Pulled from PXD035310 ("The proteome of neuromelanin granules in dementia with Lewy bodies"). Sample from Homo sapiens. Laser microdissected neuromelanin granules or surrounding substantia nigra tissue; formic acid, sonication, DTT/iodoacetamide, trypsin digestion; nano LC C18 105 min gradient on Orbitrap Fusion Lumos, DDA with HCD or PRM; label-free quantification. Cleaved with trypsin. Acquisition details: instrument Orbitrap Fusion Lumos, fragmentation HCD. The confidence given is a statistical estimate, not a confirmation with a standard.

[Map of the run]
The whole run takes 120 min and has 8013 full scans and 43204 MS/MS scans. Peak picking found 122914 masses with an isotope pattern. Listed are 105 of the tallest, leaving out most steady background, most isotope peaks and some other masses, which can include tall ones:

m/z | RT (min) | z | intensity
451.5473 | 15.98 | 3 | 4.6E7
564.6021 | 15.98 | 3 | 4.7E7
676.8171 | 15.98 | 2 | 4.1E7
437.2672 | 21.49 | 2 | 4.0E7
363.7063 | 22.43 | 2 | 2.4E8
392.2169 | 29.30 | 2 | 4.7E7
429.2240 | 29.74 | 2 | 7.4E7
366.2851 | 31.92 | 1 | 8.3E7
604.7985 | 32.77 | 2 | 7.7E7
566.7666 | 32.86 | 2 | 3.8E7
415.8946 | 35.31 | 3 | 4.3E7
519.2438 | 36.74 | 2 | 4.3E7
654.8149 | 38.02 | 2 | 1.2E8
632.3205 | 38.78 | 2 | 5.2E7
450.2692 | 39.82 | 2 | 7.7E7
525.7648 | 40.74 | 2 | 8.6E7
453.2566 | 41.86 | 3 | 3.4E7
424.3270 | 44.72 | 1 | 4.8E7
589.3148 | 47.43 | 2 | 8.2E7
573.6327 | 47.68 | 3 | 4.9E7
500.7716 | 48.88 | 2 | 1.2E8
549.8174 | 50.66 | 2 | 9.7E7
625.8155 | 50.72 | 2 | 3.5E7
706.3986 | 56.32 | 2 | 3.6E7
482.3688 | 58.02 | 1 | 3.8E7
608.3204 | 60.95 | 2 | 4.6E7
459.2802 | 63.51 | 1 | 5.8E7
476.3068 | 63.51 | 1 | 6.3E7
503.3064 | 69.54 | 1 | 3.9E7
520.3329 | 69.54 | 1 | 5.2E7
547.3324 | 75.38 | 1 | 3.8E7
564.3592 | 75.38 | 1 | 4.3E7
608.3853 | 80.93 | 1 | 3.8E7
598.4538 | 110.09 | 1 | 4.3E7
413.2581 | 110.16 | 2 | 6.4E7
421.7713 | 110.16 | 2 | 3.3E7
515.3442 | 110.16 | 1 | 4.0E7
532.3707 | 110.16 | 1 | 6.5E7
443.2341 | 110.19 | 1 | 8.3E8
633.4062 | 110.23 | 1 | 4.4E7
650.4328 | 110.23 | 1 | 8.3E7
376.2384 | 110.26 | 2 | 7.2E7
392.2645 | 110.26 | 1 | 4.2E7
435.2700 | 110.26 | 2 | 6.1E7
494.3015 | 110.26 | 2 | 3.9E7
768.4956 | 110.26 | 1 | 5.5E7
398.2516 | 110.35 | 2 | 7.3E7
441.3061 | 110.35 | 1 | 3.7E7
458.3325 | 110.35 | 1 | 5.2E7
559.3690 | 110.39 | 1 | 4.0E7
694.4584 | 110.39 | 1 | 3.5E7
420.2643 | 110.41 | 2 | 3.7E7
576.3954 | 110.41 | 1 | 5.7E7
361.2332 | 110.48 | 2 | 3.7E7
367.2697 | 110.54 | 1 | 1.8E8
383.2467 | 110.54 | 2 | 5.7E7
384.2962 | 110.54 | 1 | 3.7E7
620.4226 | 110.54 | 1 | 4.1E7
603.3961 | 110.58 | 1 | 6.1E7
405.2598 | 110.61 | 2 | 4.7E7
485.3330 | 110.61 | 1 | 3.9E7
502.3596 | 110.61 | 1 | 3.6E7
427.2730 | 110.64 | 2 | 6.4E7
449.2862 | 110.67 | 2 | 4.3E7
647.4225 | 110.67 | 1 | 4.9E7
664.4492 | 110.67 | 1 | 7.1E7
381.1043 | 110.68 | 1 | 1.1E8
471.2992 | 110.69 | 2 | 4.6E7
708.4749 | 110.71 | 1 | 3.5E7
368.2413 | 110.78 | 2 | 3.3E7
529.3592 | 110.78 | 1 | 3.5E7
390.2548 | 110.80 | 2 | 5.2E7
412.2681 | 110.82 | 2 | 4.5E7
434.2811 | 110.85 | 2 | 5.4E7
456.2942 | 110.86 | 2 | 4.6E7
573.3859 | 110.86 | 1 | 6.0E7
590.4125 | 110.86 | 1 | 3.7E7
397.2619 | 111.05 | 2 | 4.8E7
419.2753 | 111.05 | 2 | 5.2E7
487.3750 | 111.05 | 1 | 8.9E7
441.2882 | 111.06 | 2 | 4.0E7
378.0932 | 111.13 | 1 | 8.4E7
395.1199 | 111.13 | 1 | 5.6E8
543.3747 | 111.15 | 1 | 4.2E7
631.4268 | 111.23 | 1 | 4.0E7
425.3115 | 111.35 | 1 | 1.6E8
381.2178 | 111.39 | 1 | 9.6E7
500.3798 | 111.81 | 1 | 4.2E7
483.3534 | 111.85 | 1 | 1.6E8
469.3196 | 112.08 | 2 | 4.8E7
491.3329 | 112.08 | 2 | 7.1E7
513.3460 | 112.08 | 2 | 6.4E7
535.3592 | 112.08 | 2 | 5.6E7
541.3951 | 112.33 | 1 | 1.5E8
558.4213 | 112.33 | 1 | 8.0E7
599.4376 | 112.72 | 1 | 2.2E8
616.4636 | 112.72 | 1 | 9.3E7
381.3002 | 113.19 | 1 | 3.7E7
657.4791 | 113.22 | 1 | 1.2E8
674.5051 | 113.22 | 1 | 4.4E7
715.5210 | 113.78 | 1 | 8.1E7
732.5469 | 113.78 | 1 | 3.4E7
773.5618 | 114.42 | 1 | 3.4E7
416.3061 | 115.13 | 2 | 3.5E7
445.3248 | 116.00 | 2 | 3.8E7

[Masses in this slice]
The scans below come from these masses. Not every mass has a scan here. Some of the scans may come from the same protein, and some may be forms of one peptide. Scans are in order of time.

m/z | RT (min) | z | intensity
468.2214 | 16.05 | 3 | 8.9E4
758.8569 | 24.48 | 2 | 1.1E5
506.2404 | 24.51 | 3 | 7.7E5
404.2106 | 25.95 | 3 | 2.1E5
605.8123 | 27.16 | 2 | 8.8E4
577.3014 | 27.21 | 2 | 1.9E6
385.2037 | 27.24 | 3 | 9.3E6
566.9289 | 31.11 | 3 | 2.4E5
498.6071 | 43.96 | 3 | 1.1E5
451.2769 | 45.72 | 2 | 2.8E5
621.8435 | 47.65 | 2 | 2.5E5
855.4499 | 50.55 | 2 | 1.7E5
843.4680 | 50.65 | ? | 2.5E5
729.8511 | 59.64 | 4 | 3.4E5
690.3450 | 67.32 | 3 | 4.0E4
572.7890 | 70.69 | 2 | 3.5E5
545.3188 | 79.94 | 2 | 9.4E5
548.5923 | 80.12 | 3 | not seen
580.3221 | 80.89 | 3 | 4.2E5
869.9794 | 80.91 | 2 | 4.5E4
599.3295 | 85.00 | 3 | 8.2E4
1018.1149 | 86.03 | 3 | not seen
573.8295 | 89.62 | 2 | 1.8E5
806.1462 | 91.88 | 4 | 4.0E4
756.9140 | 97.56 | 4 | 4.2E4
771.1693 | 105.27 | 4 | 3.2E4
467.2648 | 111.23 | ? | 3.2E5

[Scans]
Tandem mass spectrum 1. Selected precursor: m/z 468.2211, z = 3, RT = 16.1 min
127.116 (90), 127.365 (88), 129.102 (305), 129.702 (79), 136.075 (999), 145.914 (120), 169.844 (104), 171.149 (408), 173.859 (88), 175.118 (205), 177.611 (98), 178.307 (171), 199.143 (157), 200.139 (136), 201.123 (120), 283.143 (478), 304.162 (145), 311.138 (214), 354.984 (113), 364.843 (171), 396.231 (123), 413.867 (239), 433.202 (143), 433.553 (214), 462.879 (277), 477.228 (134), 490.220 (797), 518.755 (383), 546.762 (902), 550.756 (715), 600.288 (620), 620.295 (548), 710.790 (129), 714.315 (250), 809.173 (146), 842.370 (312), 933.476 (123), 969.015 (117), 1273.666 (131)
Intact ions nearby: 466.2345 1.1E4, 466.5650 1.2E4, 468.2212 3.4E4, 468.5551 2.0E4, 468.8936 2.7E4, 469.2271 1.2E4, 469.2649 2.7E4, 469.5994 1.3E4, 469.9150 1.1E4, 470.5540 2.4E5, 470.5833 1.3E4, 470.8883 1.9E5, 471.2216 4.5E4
Proposed sequence: YFLHQSH(cam)EER [0.75]
From: Ferritin heavy chain (FTH1, P02794), if the peptide is right
Assignments: 175.118 (y1); 304.162 (y2); 433.202 (y3); 714.315 (y5); 842.370 (y6); 490.220 (y7^2); 546.762 (y8^2); 364.843 (y8^3); 620.295 (y9^2); 413.867 (y9^3); 311.138 (b2); 283.143 (a2); 396.231 (a3); 136.075 (immonium Y)

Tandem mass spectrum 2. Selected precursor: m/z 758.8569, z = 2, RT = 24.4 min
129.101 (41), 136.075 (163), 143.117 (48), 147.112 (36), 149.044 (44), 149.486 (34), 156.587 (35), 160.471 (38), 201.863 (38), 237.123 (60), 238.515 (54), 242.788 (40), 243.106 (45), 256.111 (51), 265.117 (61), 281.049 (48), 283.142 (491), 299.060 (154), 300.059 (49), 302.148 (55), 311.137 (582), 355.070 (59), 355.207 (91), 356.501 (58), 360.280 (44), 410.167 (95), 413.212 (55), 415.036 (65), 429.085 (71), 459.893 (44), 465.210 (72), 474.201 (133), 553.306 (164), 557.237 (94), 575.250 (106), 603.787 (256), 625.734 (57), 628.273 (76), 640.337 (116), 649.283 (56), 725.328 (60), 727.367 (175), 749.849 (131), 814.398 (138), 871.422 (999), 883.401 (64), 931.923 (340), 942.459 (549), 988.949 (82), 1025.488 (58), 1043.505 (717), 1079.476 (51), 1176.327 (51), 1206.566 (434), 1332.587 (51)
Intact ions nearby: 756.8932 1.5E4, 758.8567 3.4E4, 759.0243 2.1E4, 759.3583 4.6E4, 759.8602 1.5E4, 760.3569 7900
Proposed sequence: FYYTAGSSSPTHAK [0.99]
From: Claudin-11 (CLDN11, O75508)
Assignments: 147.112 (y1); 355.207 (y3); 553.306 (y5); 640.337 (y6); 727.367 (y7); 814.398 (y8); 871.422 (y9); 942.459 (y10); 1043.505 (y11); 1206.566 (y12); 603.787 (y12^2); 311.137 (b2); 474.201 (b3); 575.250 (b4); 129.101 (y1-H2O); 1025.488 (y11-H2O); 557.237 (b4-H2O); 628.273 (b5-H2O); 283.142 (a2); 749.849 (prec-H2O^2); 237.123 (internal YT-CO); 265.117 (internal YT); 136.075 (immonium Y)

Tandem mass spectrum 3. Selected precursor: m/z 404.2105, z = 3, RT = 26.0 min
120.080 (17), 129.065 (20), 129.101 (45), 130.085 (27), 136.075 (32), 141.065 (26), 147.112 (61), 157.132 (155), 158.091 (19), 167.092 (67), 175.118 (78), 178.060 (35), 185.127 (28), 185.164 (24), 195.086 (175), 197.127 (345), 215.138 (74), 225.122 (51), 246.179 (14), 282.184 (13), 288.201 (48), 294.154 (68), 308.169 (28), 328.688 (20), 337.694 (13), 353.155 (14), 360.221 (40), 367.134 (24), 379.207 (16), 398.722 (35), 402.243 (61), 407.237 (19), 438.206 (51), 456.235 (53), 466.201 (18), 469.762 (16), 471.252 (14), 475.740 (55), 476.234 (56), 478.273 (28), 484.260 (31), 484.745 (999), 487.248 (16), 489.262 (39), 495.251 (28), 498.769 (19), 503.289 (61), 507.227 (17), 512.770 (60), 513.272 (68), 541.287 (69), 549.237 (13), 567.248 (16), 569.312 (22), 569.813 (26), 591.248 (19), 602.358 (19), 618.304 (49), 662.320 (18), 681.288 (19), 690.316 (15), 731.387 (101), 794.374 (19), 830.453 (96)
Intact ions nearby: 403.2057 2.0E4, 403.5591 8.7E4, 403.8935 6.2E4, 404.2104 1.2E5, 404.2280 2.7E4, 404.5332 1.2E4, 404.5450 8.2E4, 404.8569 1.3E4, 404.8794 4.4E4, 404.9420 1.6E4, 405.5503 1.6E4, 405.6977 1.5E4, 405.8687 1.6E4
Proposed sequence: ELGDH(cam)VTNLR [0.75]
From: Ferritin heavy chain (FTH1, P02794), if the peptide is right
Assignments: 175.118 (y1); 288.201 (y2); 402.243 (y3); 503.289 (y4); 602.358 (y5); 398.722 (y6^2); 456.235 (y7^2); 484.745 (y8^2); 541.287 (y9^2); 158.091 (y1-NH3); 475.740 (y8-H2O^2); 476.234 (y8-NH3^2); 225.122 (b2-H2O); 591.248 (b5-H2O); 690.316 (b6-H2O); 215.138 (a2); 294.154 (internal H(cam)V); 367.134 (internal GDH(cam)); 466.201 (internal GDH(cam)V)

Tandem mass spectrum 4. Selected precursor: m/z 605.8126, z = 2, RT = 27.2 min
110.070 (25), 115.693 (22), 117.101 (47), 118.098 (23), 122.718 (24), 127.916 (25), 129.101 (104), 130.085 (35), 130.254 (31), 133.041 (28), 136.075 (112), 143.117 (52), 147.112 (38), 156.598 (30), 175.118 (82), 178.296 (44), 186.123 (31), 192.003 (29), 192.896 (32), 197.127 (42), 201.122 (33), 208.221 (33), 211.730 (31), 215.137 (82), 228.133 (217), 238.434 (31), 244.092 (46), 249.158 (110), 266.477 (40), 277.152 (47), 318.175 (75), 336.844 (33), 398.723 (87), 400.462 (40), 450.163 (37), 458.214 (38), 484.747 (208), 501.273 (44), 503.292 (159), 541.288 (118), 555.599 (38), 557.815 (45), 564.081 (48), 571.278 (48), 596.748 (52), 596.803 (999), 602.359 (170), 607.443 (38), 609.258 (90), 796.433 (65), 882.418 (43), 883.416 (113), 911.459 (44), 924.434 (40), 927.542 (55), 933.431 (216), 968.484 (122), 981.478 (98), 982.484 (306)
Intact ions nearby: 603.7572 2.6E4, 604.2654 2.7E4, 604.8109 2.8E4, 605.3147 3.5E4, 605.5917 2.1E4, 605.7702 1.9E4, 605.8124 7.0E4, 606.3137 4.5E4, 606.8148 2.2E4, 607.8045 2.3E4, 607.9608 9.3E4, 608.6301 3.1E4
Proposed sequence: ELGDH(cam)VTNLR [0.75]
From: Ferritin heavy chain (FTH1, P02794), if the peptide is right
Assignments: 175.118 (y1); 503.292 (y4); 602.359 (y5); 796.433 (y6); 398.723 (y6^2); 911.459 (y7); 968.484 (y8); 484.747 (y8^2); 541.288 (y9^2); 609.258 (b5); 215.137 (a2); 596.803 (prec-H2O^2); 201.122 (internal VT); 228.133 (internal NL); 110.070 (immonium H)

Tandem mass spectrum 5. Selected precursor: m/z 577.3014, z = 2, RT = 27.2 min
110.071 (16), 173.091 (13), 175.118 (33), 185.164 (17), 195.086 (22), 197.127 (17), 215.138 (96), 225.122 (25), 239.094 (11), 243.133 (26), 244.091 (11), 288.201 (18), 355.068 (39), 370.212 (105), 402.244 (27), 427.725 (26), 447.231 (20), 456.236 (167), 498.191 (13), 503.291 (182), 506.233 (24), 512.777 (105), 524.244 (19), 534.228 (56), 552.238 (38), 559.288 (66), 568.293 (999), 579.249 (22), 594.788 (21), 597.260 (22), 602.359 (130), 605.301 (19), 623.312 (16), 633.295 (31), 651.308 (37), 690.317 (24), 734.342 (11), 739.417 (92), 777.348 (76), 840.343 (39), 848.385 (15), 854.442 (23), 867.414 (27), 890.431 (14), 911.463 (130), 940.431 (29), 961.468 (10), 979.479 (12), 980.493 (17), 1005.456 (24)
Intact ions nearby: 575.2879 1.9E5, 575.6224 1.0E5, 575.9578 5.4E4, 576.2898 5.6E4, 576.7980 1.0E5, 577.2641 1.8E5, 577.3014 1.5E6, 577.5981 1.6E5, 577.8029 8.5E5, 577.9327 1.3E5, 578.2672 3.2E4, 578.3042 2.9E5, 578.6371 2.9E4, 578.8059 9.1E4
Proposed sequence: ELGDHVTNLR [0.99]
From: Ferritin heavy chain (FTH1, P02794)
Assignments: 175.118 (y1); 288.201 (y2); 402.244 (y3); 503.291 (y4); 602.359 (y5); 739.417 (y6); 370.212 (y6^2); 854.442 (y7); 427.725 (y7^2); 911.463 (y8); 456.236 (y8^2); 512.777 (y9^2); 243.133 (b2); 552.238 (b5); 651.308 (b6); 979.479 (b9); 447.231 (y8-H2O^2); 225.122 (b2-H2O); 534.228 (b5-H2O); 633.295 (b6-H2O); 734.342 (b7-H2O); 848.385 (b8-H2O); 961.468 (b9-H2O); 215.138 (a2); 524.244 (a5); 623.312 (a6); 568.293 (prec-H2O^2); 110.071 (immonium H)

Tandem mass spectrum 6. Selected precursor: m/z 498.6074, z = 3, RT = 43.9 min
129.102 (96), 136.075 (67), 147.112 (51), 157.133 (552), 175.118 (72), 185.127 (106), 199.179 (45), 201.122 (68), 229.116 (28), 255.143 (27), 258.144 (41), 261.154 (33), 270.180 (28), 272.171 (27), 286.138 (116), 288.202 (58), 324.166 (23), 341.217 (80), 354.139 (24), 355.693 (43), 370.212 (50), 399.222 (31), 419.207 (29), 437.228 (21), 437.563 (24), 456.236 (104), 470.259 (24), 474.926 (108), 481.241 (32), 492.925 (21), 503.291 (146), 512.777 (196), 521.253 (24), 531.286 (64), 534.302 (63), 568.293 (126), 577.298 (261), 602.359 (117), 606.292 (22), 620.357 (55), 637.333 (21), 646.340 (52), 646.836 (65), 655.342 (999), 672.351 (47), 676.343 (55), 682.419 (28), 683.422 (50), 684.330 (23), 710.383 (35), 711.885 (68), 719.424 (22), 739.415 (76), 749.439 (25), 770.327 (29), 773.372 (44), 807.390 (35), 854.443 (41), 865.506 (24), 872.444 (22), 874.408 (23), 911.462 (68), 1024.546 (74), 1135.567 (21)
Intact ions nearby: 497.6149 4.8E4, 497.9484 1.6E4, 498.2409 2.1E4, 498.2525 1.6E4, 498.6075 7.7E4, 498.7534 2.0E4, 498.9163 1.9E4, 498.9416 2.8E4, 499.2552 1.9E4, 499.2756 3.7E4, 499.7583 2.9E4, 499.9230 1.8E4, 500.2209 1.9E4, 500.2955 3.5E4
Relative to scan 5, this peptide measures about 340.21 Da heavier. Recurring here: that scan's y4, y5, y6, y6^2, y7, y8, y8^2 and y9^2.
Proposed sequence: AIK(fo)ELGDHVTNLR [0.90]
From: Ferritin heavy chain (FTH1, P02794)
Assignments: 175.118 (y1); 288.202 (y2); 503.291 (y4); 602.359 (y5); 739.415 (y6); 370.212 (y6^2); 854.443 (y7); 911.462 (y8); 456.236 (y8^2); 1024.546 (y9); 512.777 (y9^2); 577.298 (y10^2); 655.342 (y11^2); 437.228 (y11^3); 711.885 (y12^2); 474.926 (y12^3); 185.127 (b2); 341.217 (b3); 470.259 (b4); 568.293 (y10-H2O^2); 646.340 (y11-H2O^2); 646.836 (y11-NH3^2); 157.133 (a2); 492.925 (prec-NH3^3); 201.122 (internal VT); 258.144 (internal K(fo)E-CO); 270.180 (internal IK(fo)); 286.138 (internal K(fo)E); 399.222 (internal IK(fo)E); 437.563 (y11^3+i)

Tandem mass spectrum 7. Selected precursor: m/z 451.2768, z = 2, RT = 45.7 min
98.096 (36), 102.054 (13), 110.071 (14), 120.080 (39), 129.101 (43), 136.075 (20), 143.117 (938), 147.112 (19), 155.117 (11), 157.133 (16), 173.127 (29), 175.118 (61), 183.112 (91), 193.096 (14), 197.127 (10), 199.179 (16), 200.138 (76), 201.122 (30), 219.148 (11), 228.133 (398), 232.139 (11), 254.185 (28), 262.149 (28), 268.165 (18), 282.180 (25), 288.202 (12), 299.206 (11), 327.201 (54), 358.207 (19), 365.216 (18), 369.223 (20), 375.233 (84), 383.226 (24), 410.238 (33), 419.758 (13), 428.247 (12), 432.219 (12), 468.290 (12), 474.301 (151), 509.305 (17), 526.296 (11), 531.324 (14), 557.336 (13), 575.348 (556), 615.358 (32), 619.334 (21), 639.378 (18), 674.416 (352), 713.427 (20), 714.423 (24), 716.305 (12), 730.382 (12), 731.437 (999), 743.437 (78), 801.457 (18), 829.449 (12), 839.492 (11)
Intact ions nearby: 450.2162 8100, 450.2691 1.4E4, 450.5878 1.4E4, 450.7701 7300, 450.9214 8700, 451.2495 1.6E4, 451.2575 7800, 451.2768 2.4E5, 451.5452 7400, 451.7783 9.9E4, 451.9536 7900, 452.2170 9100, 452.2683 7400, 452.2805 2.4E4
Proposed sequence: (cam)-IGVTVLSR [0.80]
From: Carbonyl reductase [NADPH] 1 (CBR1, P16152) (or a close relative), if the peptide is right
Assignments: 175.118 (y1); 262.149 (y2); 375.233 (y3); 474.301 (y4); 575.348 (y5); 674.416 (y6); 731.437 (y7); 228.133 (b2); 327.201 (b3); 428.247 (b4); 358.207 (y3-NH3); 557.336 (y5-H2O); 713.427 (y7-H2O); 410.238 (b4-H2O); 509.305 (b5-H2O); 143.117 (a1); 200.138 (a2); 299.206 (a3); 173.127 (internal VT-CO); 183.112 (internal VT-H2O); 201.122 (internal VT)

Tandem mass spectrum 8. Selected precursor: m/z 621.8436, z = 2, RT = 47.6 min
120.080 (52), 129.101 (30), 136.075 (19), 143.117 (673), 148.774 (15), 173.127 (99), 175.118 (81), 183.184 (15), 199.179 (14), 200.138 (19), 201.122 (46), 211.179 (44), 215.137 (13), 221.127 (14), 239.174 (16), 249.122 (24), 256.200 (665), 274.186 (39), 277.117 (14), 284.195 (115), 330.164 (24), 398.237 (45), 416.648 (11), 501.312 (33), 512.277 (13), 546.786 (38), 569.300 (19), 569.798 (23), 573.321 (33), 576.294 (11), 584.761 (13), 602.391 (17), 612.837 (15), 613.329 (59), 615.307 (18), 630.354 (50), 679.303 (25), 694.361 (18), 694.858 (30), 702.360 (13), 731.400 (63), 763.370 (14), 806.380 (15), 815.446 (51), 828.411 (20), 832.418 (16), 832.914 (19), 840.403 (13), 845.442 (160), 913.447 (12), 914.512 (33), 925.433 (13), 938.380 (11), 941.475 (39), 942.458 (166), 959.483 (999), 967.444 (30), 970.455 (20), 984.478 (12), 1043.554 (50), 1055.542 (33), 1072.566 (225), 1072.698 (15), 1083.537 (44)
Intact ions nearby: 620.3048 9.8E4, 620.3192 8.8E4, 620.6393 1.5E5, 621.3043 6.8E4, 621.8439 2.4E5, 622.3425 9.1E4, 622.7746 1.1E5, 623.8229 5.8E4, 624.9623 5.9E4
Proposed sequence: (cam)-IINNTENLVR [0.85]
From: Phosphoserine aminotransferase (PSAT1, Q9Y617)
Assignments: 175.118 (y1); 274.186 (y2); 501.312 (y4); 630.354 (y5); 731.400 (y6); 845.442 (y7); 959.483 (y8); 1072.566 (y9); 284.195 (b2); 398.237 (b3); 512.277 (b4); 613.329 (b5); 828.411 (y7-NH3); 941.475 (y8-H2O); 942.458 (y8-NH3); 1055.542 (y9-NH3); 143.117 (a1); 256.200 (a2); 612.837 (prec-H2O^2)

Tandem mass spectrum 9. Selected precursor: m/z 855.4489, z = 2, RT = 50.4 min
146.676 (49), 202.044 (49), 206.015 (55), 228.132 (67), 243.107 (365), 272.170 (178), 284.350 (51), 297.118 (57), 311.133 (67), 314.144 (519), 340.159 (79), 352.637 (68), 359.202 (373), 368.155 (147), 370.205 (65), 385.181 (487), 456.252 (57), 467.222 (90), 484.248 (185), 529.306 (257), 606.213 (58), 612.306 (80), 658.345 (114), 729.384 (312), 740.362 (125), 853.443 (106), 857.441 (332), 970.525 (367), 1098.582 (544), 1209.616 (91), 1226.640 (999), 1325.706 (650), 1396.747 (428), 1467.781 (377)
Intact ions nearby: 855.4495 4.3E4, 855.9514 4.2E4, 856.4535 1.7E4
Proposed sequence: (cam)-GQAAVQQLQAEGLSPR [0.65]
From: Carbonyl reductase [NADPH] 1 (CBR1, P16152) (or a close relative), if the peptide is right
Assignments: 272.170 (y2); 359.202 (y3); 529.306 (y5); 658.345 (y6); 729.384 (y7); 857.441 (y8); 970.525 (y9); 1098.582 (y10); 1226.640 (y11); 1325.706 (y12); 1396.747 (y13); 1467.781 (y14); 243.107 (b2); 314.144 (b3); 385.181 (b4); 484.248 (b5); 612.306 (b6); 740.362 (b7); 853.443 (b8); 1209.616 (y11-NH3); 297.118 (b3-NH3); 368.155 (b4-NH3); 467.222 (b5-NH3); 456.252 (a5); 228.132 (internal VQ); 370.205 (internal QQL)

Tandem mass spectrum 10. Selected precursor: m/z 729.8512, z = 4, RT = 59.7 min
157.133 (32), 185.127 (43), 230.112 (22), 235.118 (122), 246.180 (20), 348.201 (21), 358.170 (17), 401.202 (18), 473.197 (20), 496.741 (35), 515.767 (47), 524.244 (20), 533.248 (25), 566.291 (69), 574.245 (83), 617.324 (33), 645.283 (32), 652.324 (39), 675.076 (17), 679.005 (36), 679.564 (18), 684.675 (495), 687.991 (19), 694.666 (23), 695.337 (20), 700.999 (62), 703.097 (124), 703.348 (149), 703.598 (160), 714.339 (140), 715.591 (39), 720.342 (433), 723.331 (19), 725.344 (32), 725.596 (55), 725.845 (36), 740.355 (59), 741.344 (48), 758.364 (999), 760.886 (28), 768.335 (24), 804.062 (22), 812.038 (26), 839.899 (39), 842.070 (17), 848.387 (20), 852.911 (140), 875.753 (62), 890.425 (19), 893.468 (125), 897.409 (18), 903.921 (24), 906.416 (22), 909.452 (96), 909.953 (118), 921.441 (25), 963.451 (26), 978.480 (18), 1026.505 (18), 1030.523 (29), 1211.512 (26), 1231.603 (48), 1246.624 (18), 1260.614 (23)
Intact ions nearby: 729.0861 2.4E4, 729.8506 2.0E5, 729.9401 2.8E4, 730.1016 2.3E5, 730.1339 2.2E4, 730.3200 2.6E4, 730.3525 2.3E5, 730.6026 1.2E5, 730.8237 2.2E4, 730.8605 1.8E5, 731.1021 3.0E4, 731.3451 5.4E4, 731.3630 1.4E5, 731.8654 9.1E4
Proposed sequence: no confident match

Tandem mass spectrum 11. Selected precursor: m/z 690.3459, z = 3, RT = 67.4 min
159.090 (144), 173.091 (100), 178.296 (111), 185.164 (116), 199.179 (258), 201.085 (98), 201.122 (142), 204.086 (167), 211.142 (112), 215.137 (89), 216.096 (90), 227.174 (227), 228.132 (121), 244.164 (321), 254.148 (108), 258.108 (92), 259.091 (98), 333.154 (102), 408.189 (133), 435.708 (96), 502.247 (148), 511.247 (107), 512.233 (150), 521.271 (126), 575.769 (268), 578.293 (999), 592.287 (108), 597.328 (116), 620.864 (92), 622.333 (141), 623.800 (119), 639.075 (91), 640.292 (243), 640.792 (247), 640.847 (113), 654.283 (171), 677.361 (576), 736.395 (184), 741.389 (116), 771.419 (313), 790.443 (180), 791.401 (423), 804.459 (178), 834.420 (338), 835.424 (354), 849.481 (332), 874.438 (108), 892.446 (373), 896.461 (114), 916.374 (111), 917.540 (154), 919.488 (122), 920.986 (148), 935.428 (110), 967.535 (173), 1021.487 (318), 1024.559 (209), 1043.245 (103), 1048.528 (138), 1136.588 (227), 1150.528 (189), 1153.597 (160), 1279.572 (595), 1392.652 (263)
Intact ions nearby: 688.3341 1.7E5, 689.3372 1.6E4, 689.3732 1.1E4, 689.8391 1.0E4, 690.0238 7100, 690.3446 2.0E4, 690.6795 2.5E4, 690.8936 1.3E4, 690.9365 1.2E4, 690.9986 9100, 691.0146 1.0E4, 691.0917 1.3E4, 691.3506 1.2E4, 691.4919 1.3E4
Proposed sequence: FRSE(cam)TITEEELVGLM(ox)NK [0.20] or (cam)-FRSETITEEELVGLM(ox)NK [0.15]
These differ only in where the modification sits.
From: Carbonyl reductase [NADPH] 1 (CBR1, P16152), if the peptide is right
Assignments under the best match: 408.189 (y3); 521.271 (y4); 578.293 (y5); 677.361 (y6); 790.443 (y7); 919.488 (y8); 1048.528 (y9); 791.401 (b6); 892.446 (b7); 1021.487 (b8); 511.247 (b8^2); 1150.528 (b9); 575.769 (b9^2); 1279.572 (b10); 640.292 (b10^2); 1392.652 (b11); 874.438 (b7-H2O); 502.247 (b8-H2O^2); 215.137 (internal TI); 259.091 (internal EE); 640.792 (b10^2+i)

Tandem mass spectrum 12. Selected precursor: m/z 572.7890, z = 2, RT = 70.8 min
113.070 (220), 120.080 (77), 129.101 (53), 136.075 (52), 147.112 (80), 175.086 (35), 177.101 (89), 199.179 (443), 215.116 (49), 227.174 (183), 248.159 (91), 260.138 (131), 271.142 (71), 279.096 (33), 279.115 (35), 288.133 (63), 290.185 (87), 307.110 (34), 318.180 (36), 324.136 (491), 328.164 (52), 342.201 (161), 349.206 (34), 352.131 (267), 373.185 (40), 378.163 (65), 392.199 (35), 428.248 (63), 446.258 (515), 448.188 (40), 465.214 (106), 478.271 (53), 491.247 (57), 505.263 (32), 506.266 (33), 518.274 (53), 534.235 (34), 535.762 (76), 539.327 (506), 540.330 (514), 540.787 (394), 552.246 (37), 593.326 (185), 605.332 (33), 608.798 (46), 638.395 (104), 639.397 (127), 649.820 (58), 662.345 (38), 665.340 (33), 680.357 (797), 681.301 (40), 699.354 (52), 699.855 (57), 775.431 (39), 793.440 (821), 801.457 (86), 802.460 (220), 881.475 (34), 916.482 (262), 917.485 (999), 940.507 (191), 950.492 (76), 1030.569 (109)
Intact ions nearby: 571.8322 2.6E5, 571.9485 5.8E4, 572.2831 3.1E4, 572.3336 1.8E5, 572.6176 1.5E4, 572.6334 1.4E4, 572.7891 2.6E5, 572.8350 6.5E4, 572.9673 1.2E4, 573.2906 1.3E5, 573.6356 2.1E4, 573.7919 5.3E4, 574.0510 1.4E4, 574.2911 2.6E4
Proposed sequence: (cam)-M(ox)FLSFPTTK [0.90]
From: Hemoglobin subunit alpha (HBA1, P69905) (or a close relative)
Assignments: 147.112 (y1); 248.159 (y2); 349.206 (y3); 446.258 (y4); 593.326 (y5); 680.357 (y6); 793.440 (y7); 940.507 (y8); 352.131 (b2); 465.214 (b3); 552.246 (b4); 129.101 (y1-H2O); 428.248 (y4-H2O); 662.345 (y6-H2O); 775.431 (y7-H2O); 288.133 (b2-CH4SO); 534.235 (b4-H2O); 681.301 (b5-H2O); 324.136 (a2); 540.787 (prec-CH4SO^2); 120.080 (immonium F)

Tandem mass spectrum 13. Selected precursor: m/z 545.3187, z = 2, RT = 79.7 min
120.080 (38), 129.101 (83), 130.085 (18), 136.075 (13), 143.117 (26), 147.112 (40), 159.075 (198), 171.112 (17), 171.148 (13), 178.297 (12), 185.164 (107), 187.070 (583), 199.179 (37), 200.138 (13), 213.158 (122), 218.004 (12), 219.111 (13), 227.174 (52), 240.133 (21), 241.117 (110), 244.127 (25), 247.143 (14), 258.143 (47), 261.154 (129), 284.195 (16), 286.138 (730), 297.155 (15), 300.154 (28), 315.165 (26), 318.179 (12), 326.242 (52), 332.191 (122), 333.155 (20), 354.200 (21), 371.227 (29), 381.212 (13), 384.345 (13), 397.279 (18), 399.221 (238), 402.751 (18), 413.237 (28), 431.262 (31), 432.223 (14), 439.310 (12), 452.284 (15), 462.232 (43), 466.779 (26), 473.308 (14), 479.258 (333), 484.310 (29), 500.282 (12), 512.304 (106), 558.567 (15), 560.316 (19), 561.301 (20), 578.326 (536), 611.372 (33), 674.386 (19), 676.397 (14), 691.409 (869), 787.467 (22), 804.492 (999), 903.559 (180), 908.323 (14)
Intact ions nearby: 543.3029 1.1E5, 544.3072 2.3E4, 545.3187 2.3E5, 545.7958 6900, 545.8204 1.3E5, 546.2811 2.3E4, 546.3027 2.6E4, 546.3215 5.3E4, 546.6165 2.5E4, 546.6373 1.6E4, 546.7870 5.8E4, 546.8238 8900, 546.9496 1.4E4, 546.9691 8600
Proposed sequence: DAVLLVFANK [0.99]
From: ADP-ribosylation factor 1 (ARF1, P84077) (or a close relative)
Assignments: 147.112 (y1); 261.154 (y2); 332.191 (y3); 479.258 (y4); 578.326 (y5); 691.409 (y6); 804.492 (y7); 402.751 (y7^2); 903.559 (y8); 452.284 (y8^2); 187.070 (b2); 286.138 (b3); 399.221 (b4); 512.304 (b5); 611.372 (b6); 129.101 (y1-H2O); 130.085 (y1-NH3); 244.127 (y2-NH3); 315.165 (y3-NH3); 462.232 (y4-NH3); 561.301 (y5-NH3); 674.386 (y6-NH3); 787.467 (y7-NH3); 381.212 (b4-H2O); 159.075 (a2); 258.143 (a3); 371.227 (a4); 484.310 (a5); 143.117 (internal AV-CO); 171.112 (internal AV); 185.164 (internal VL-CO); 199.179 (internal LL-CO); 213.158 (internal VL); 219.111 (internal FA); 227.174 (internal LL); 247.143 (internal VF); 284.195 (internal AVL); 318.179 (internal VFA); 326.242 (internal VLL); 333.155 (internal FAN); 397.279 (internal AVLL); 431.262 (internal LVFA); 432.223 (internal VFAN); 473.308 (internal LLVF); 120.080 (immonium F)

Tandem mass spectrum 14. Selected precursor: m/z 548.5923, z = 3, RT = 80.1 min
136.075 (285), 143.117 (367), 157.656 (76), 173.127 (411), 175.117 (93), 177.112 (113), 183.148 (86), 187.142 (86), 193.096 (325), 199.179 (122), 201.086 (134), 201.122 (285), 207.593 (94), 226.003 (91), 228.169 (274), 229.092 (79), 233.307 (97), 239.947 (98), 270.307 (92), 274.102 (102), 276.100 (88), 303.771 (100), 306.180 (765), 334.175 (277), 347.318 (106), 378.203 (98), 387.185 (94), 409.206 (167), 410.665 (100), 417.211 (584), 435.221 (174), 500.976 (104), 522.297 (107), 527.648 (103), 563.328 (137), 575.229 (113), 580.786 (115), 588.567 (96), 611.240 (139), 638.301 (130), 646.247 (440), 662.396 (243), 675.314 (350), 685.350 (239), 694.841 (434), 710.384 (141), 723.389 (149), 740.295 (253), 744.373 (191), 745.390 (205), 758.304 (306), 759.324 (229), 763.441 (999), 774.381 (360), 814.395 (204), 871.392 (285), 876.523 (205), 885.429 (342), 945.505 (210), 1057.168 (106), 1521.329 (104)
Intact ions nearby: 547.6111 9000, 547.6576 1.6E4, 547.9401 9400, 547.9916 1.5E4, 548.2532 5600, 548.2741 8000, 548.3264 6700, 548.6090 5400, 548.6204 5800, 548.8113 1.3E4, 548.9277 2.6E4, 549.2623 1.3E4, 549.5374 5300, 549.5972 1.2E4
Proposed sequence: M(ox)GAPESGLAEYLFDK [0.99]
From: Ferritin heavy chain (FTH1, P02794)
Assignments: 409.206 (y3); 685.350 (y5); 814.395 (y6); 885.429 (y7); 276.100 (b3); 646.247 (b7); 759.324 (b8); 334.175 (y5-H2O^2); 136.075 (immonium Y)

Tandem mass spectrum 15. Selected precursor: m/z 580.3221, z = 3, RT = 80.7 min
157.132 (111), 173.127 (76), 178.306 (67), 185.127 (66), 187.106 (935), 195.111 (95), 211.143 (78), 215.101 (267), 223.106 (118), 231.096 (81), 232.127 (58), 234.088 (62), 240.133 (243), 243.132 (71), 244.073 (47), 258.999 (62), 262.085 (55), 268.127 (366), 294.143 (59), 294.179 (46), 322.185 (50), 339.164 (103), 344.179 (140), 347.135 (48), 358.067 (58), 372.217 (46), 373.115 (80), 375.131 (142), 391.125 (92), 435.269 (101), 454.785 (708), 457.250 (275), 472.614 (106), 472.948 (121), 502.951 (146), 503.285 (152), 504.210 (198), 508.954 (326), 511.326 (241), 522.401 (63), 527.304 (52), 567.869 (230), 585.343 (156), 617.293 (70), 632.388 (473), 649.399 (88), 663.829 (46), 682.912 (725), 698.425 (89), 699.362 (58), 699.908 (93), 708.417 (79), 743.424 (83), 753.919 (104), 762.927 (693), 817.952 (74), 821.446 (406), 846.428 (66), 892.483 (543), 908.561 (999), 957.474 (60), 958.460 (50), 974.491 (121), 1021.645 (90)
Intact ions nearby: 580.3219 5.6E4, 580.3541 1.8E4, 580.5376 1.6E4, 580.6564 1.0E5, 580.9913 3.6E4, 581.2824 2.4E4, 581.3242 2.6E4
Proposed sequence: DVC(cam)TELLPLIKPQGR [0.99]
From: Carbonyl reductase [NADPH] 1 (CBR1, P16152)
Assignments: 457.250 (y4); 585.343 (y5); 698.425 (y6); 908.561 (y8); 454.785 (y8^2); 1021.645 (y9); 511.326 (y9^2); 567.869 (y10^2); 632.388 (y11^2); 682.912 (y12^2); 762.927 (y13^2); 508.954 (y13^3); 215.101 (b2); 375.131 (b3); 753.919 (y13-H2O^2); 187.106 (a2); 347.135 (a3); 211.143 (internal LP); 231.096 (internal TE); 234.088 (internal C(cam)T-CO); 243.132 (internal EL); 244.073 (internal C(cam)T-H2O); 262.085 (internal C(cam)T); 344.179 (internal TEL); 373.115 (internal C(cam)TE-H2O); 391.125 (internal C(cam)TE); 504.210 (internal C(cam)TEL)

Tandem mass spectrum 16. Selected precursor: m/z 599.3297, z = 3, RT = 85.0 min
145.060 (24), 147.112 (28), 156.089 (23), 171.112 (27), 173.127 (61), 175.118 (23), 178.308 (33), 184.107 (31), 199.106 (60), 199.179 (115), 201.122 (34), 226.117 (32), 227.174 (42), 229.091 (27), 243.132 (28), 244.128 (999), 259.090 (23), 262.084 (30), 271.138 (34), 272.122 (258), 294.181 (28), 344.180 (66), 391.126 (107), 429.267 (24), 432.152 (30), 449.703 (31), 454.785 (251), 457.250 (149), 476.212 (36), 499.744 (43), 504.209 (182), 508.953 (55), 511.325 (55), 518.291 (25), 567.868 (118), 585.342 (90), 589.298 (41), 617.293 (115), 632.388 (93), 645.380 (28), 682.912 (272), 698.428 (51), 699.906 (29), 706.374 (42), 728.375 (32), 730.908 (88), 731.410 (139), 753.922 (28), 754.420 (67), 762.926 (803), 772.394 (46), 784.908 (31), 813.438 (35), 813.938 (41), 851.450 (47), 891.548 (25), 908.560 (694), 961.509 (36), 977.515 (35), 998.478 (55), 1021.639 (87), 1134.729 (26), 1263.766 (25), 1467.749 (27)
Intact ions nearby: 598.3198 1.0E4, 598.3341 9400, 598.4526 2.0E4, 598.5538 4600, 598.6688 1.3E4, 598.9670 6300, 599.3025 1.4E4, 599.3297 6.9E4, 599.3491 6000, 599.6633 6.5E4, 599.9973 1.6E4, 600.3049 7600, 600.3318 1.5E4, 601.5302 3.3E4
Proposed sequence: (cam)-DVC(cam)TELLPLIKPQGR [0.45] or D(cam)VC(cam)TELLPLIKPQGR [0.20]
These differ only in where the modification sits.
From: Carbonyl reductase [NADPH] 1 (CBR1, P16152), if the peptide is right
Assignments under the best match: 175.118 (y1); 457.250 (y4); 585.342 (y5); 698.428 (y6); 908.560 (y8); 454.785 (y8^2); 1021.639 (y9); 511.325 (y9^2); 1134.729 (y10); 567.868 (y10^2); 1263.766 (y11); 632.388 (y11^2); 682.912 (y12^2); 762.926 (y13^2); 508.953 (y13^3); 272.122 (b2); 432.152 (b3); 753.922 (y13-H2O^2); 754.420 (y13-NH3^2); 145.060 (a1); 244.128 (a2); 199.179 (internal LL-CO); 226.117 (internal PQ); 227.174 (internal LL); 243.132 (internal EL); 262.084 (internal C(cam)T); 344.180 (internal TEL); 391.126 (internal C(cam)TE); 504.209 (internal C(cam)TEL)

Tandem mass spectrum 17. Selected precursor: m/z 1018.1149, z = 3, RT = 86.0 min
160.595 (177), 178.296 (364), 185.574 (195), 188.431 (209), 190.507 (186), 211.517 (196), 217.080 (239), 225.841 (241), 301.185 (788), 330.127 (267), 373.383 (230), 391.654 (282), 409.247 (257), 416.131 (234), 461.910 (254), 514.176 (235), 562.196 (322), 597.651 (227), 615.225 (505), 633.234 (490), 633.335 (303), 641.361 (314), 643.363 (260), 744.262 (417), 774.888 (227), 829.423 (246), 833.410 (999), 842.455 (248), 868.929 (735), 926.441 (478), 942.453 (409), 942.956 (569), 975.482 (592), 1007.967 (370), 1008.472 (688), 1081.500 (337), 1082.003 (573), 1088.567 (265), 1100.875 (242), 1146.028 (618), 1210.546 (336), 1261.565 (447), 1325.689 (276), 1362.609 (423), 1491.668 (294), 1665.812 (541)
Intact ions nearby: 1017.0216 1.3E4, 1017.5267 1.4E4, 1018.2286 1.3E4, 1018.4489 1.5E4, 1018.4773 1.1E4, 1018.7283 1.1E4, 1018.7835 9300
Proposed sequence: (ac)-ASESDTEEFYDAPEDVHLGGGYPVGSPGK [0.90]
From: WD repeat-containing protein 44 (WDR44, Q5JSH3)
Assignments: 301.185 (y3); 641.361 (y7); 975.482 (y11); 1088.567 (y12); 1665.812 (y17); 833.410 (y17^2); 868.929 (y18^2); 926.441 (y19^2); 1007.967 (y20^2); 1081.500 (y21^2); 1146.028 (y22^2); 1210.546 (y23^2); 330.127 (b3); 633.234 (b6); 514.176 (b5-H2O); 615.225 (b6-H2O); 744.262 (b7-H2O); 217.080 (internal SE); 1008.472 (y20^2+i); 1082.003 (y21^2+i)

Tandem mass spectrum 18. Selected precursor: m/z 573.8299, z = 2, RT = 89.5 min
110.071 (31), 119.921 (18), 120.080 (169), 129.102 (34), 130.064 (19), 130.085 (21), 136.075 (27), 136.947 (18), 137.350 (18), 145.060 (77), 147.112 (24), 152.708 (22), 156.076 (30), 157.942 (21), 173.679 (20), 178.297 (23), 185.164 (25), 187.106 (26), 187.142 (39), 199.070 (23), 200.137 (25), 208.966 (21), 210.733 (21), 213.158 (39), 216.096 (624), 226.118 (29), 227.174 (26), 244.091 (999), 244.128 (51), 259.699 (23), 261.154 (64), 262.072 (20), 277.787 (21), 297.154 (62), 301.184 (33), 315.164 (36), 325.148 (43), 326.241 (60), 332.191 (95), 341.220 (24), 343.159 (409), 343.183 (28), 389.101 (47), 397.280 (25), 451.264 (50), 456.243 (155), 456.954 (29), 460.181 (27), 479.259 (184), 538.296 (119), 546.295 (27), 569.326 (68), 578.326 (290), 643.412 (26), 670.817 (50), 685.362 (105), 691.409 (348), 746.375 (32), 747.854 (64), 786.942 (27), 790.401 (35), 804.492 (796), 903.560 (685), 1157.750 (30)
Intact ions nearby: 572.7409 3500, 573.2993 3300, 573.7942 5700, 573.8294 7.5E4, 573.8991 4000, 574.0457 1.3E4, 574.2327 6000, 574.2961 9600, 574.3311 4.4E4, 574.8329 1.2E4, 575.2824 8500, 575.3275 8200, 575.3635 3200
Relative to scan 13, this peptide measures about 57.02 Da heavier. Shared peaks include that scan's y1, y2, y3, y4, y5, y6, y7 and y8. Moved by the same mass: that scan's b2 to 244.091, b3 to 343.159, b4 to 456.243, b5 to 569.326.
Proposed sequence: (cam)-DAVLLVFANK [0.70] or D(cam)AVLLVFANK [0.05]
These differ only in where the modification sits.
From: ADP-ribosylation factor 1 (ARF1, P84077) (or a close relative), if the peptide is right
Assignments under the best match: 147.112 (y1); 261.154 (y2); 332.191 (y3); 479.259 (y4); 578.326 (y5); 691.409 (y6); 804.492 (y7); 903.560 (y8); 244.091 (b2); 343.159 (b3); 456.243 (b4); 569.326 (b5); 129.102 (y1-H2O); 130.085 (y1-NH3); 244.128 (y2-NH3); 325.148 (b3-H2O); 145.060 (a1); 216.096 (a2); 315.164 (a3); 185.164 (internal VL-CO); 213.158 (internal VL); 227.174 (internal LL); 326.241 (internal VLL); 397.280 (internal AVLL); 120.080 (immonium F)

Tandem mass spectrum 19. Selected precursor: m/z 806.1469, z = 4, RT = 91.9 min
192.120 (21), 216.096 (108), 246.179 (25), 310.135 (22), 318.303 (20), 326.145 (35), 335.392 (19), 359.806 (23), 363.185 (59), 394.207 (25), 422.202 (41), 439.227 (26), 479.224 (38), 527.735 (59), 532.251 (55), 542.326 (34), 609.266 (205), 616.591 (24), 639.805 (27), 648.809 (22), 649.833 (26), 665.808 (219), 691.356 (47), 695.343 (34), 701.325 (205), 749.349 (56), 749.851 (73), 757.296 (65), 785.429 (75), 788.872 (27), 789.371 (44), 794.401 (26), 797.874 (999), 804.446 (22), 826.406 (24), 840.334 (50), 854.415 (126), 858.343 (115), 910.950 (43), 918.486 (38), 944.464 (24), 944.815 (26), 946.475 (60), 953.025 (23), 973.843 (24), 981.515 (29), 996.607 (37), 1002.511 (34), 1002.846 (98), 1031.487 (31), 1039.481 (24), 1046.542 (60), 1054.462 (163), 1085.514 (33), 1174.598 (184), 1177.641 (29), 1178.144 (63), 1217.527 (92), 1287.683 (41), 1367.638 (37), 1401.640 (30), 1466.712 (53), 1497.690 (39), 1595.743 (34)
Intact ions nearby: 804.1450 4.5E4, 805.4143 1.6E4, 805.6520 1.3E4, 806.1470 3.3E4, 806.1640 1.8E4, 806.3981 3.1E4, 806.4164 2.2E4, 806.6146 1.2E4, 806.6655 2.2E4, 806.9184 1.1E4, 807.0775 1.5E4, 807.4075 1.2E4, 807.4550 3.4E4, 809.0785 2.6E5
Proposed sequence: not identified

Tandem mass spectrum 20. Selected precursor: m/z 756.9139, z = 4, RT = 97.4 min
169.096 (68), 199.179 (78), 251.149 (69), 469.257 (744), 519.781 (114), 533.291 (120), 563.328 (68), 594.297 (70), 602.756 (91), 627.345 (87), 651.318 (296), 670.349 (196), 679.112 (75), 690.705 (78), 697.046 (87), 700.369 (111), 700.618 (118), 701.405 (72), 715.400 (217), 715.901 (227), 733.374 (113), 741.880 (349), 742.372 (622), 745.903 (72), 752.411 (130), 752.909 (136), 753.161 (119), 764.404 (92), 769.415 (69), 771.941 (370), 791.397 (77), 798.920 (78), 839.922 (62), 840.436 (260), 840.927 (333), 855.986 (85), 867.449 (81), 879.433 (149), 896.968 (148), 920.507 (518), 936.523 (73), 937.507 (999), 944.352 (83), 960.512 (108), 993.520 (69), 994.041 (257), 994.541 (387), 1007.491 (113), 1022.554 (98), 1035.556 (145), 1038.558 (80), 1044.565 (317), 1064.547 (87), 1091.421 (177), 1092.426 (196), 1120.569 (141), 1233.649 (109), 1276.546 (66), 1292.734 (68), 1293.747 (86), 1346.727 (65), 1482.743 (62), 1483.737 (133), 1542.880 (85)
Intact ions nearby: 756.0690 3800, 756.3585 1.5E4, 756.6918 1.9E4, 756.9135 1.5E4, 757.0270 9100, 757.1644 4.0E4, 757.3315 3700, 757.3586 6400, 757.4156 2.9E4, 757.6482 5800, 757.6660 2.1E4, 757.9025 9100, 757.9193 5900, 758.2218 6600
Proposed sequence: LLSHC(cam)LLVTLAAHLPAEFTPAVHASLDK [0.90]
From: Hemoglobin subunit alpha (HBA1, P69905) (or a close relative)
Assignments: 533.291 (y5); 670.349 (y6); 769.415 (y7); 937.507 (y9); 469.257 (y9^2); 1038.558 (y10); 519.781 (y10^2); 1482.743 (y14); 741.880 (y14^2); 700.369 (y26^4); 936.523 (b8); 1292.734 (b12); 715.400 (b13^2); 1542.880 (b14); 771.941 (b14^2); 855.986 (b16^2); 920.507 (b17^2); 994.041 (b18^2); 1044.565 (b19^2); 1035.556 (b19-H2O^2); 199.179 (a2); 752.411 (prec-H2O^4); 169.096 (internal PA); 251.149 (internal HL); 700.618 (y26^4+i); 715.901 (b13^2+i); 994.541 (b18^2+i); 1293.747 (b12+i)

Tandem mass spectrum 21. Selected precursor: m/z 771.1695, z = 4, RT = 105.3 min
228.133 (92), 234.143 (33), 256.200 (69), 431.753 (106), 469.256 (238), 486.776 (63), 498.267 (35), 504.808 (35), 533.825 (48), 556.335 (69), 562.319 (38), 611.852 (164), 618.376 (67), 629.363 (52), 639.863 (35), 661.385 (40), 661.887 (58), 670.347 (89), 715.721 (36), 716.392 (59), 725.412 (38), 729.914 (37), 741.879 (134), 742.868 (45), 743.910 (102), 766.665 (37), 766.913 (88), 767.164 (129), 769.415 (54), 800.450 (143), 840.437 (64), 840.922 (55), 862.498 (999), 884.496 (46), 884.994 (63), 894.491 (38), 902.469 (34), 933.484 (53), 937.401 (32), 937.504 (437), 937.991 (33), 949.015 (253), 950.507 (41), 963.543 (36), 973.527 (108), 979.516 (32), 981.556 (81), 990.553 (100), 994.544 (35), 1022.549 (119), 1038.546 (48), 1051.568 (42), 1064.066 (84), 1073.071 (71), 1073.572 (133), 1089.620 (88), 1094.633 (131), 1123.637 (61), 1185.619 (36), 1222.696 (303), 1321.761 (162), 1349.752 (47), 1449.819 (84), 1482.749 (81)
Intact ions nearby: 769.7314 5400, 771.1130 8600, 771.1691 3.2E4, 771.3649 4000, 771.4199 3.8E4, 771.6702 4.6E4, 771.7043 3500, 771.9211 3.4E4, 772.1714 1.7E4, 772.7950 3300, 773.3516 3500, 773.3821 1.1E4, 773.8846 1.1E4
Proposed sequence: LLSH(cam)C(cam)LLVTLAAHLPAEFTPAVHASLDK [0.35] or (cam)-LLSHC(cam)LLVTLAAHLPAEFTPAVHASLDK [0.15]
These differ only in where the modification sits.
From: Hemoglobin subunit alpha (HBA1, P69905) (or a close relative), if the peptide is right
Assignments under the best match: 670.347 (y6); 769.415 (y7); 937.504 (y9); 469.256 (y9^2); 1038.546 (y10); 1185.619 (y11); 1482.749 (y14); 741.879 (y14^2); 902.469 (y17^2); 937.991 (y18^2); 639.863 (b11^2); 1349.752 (b12); 743.910 (b13^2); 800.450 (b14^2); 884.496 (b16^2); 949.015 (b17^2); 1022.549 (b18^2); 1073.071 (b19^2); 715.721 (b19^3); 1064.066 (b19-H2O^2); 1321.761 (a12); 766.665 (prec-H2O^4); 766.913 (prec-NH3^4); 767.164 (prec-NH3^4+i); 884.994 (b16^2+i); 1073.572 (b19^2+i)

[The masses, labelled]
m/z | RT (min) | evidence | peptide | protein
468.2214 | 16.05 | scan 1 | YFLHQSH(cam)EER (uncertain) | FTH1, if the peptide is right
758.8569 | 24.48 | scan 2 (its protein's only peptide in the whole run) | FYYTAGSSSPTHAK | CLDN11 (rests on one peptide)
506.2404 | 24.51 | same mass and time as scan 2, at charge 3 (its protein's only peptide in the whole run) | FYYTAGSSSPTHAK | CLDN11 (rests on one peptide)
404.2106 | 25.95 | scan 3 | ELGDH(cam)VTNLR (uncertain) | FTH1, if the peptide is right
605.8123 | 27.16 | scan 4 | ELGDH(cam)VTNLR (uncertain) | FTH1, if the peptide is right
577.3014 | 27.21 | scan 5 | ELGDHVTNLR | FTH1
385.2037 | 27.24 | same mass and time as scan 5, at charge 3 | ELGDHVTNLR | FTH1
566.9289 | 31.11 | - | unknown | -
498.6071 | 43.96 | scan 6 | AIK(fo)ELGDHVTNLR | FTH1
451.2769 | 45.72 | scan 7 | (cam)-IGVTVLSR (uncertain) | CBR1 (or a close relative), if the peptide is right
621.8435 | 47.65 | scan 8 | (cam)-IINNTENLVR | PSAT1
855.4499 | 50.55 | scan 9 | (cam)-GQAAVQQLQAEGLSPR (uncertain) | CBR1 (or a close relative), if the peptide is right
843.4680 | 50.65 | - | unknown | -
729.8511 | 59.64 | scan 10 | unknown | -
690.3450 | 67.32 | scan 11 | FRSE(cam)TITEEELVGLM(ox)NK (only a guess) | CBR1, if the peptide is right
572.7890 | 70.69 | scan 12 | (cam)-M(ox)FLSFPTTK | HBA1 (or a close relative)
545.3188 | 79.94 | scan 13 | DAVLLVFANK | ARF1 (or a close relative)
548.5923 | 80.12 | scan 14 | M(ox)GAPESGLAEYLFDK | FTH1
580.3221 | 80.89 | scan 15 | DVC(cam)TELLPLIKPQGR | CBR1
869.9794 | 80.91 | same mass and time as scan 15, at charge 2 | DVC(cam)TELLPLIKPQGR | CBR1
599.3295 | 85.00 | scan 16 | (cam)-DVC(cam)TELLPLIKPQGR (only a guess) | CBR1, if the peptide is right
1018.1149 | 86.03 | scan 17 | (ac)-ASESDTEEFYDAPEDVHLGGGYPVGSPGK | WDR44
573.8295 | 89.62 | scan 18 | (cam)-DAVLLVFANK (uncertain) | ARF1 (or a close relative), if the peptide is right
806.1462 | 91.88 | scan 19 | unknown | -
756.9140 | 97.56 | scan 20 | LLSHC(cam)LLVTLAAHLPAEFTPAVHASLDK | HBA1 (or a close relative)
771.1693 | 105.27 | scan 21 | LLSH(cam)C(cam)LLVTLAAHLPAEFTPAVHASLDK (only a guess) | HBA1 (or a close relative), if the peptide is right
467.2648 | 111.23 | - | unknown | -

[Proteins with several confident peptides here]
- Scans 5, 6 and 14: 3 peptides of Ferritin heavy chain (FTH1, P02794). These scans cover residues 145-157 and 159-173 of its 183 residues. Scans 1, 3 and 4 may belong here too.
- Scans 12 and 20: 2 peptides of Hemoglobin subunit alpha (HBA1, P69905). These scans cover residues 33-41 and 101-128 of its 142 residues. Scan 21 may belong here too.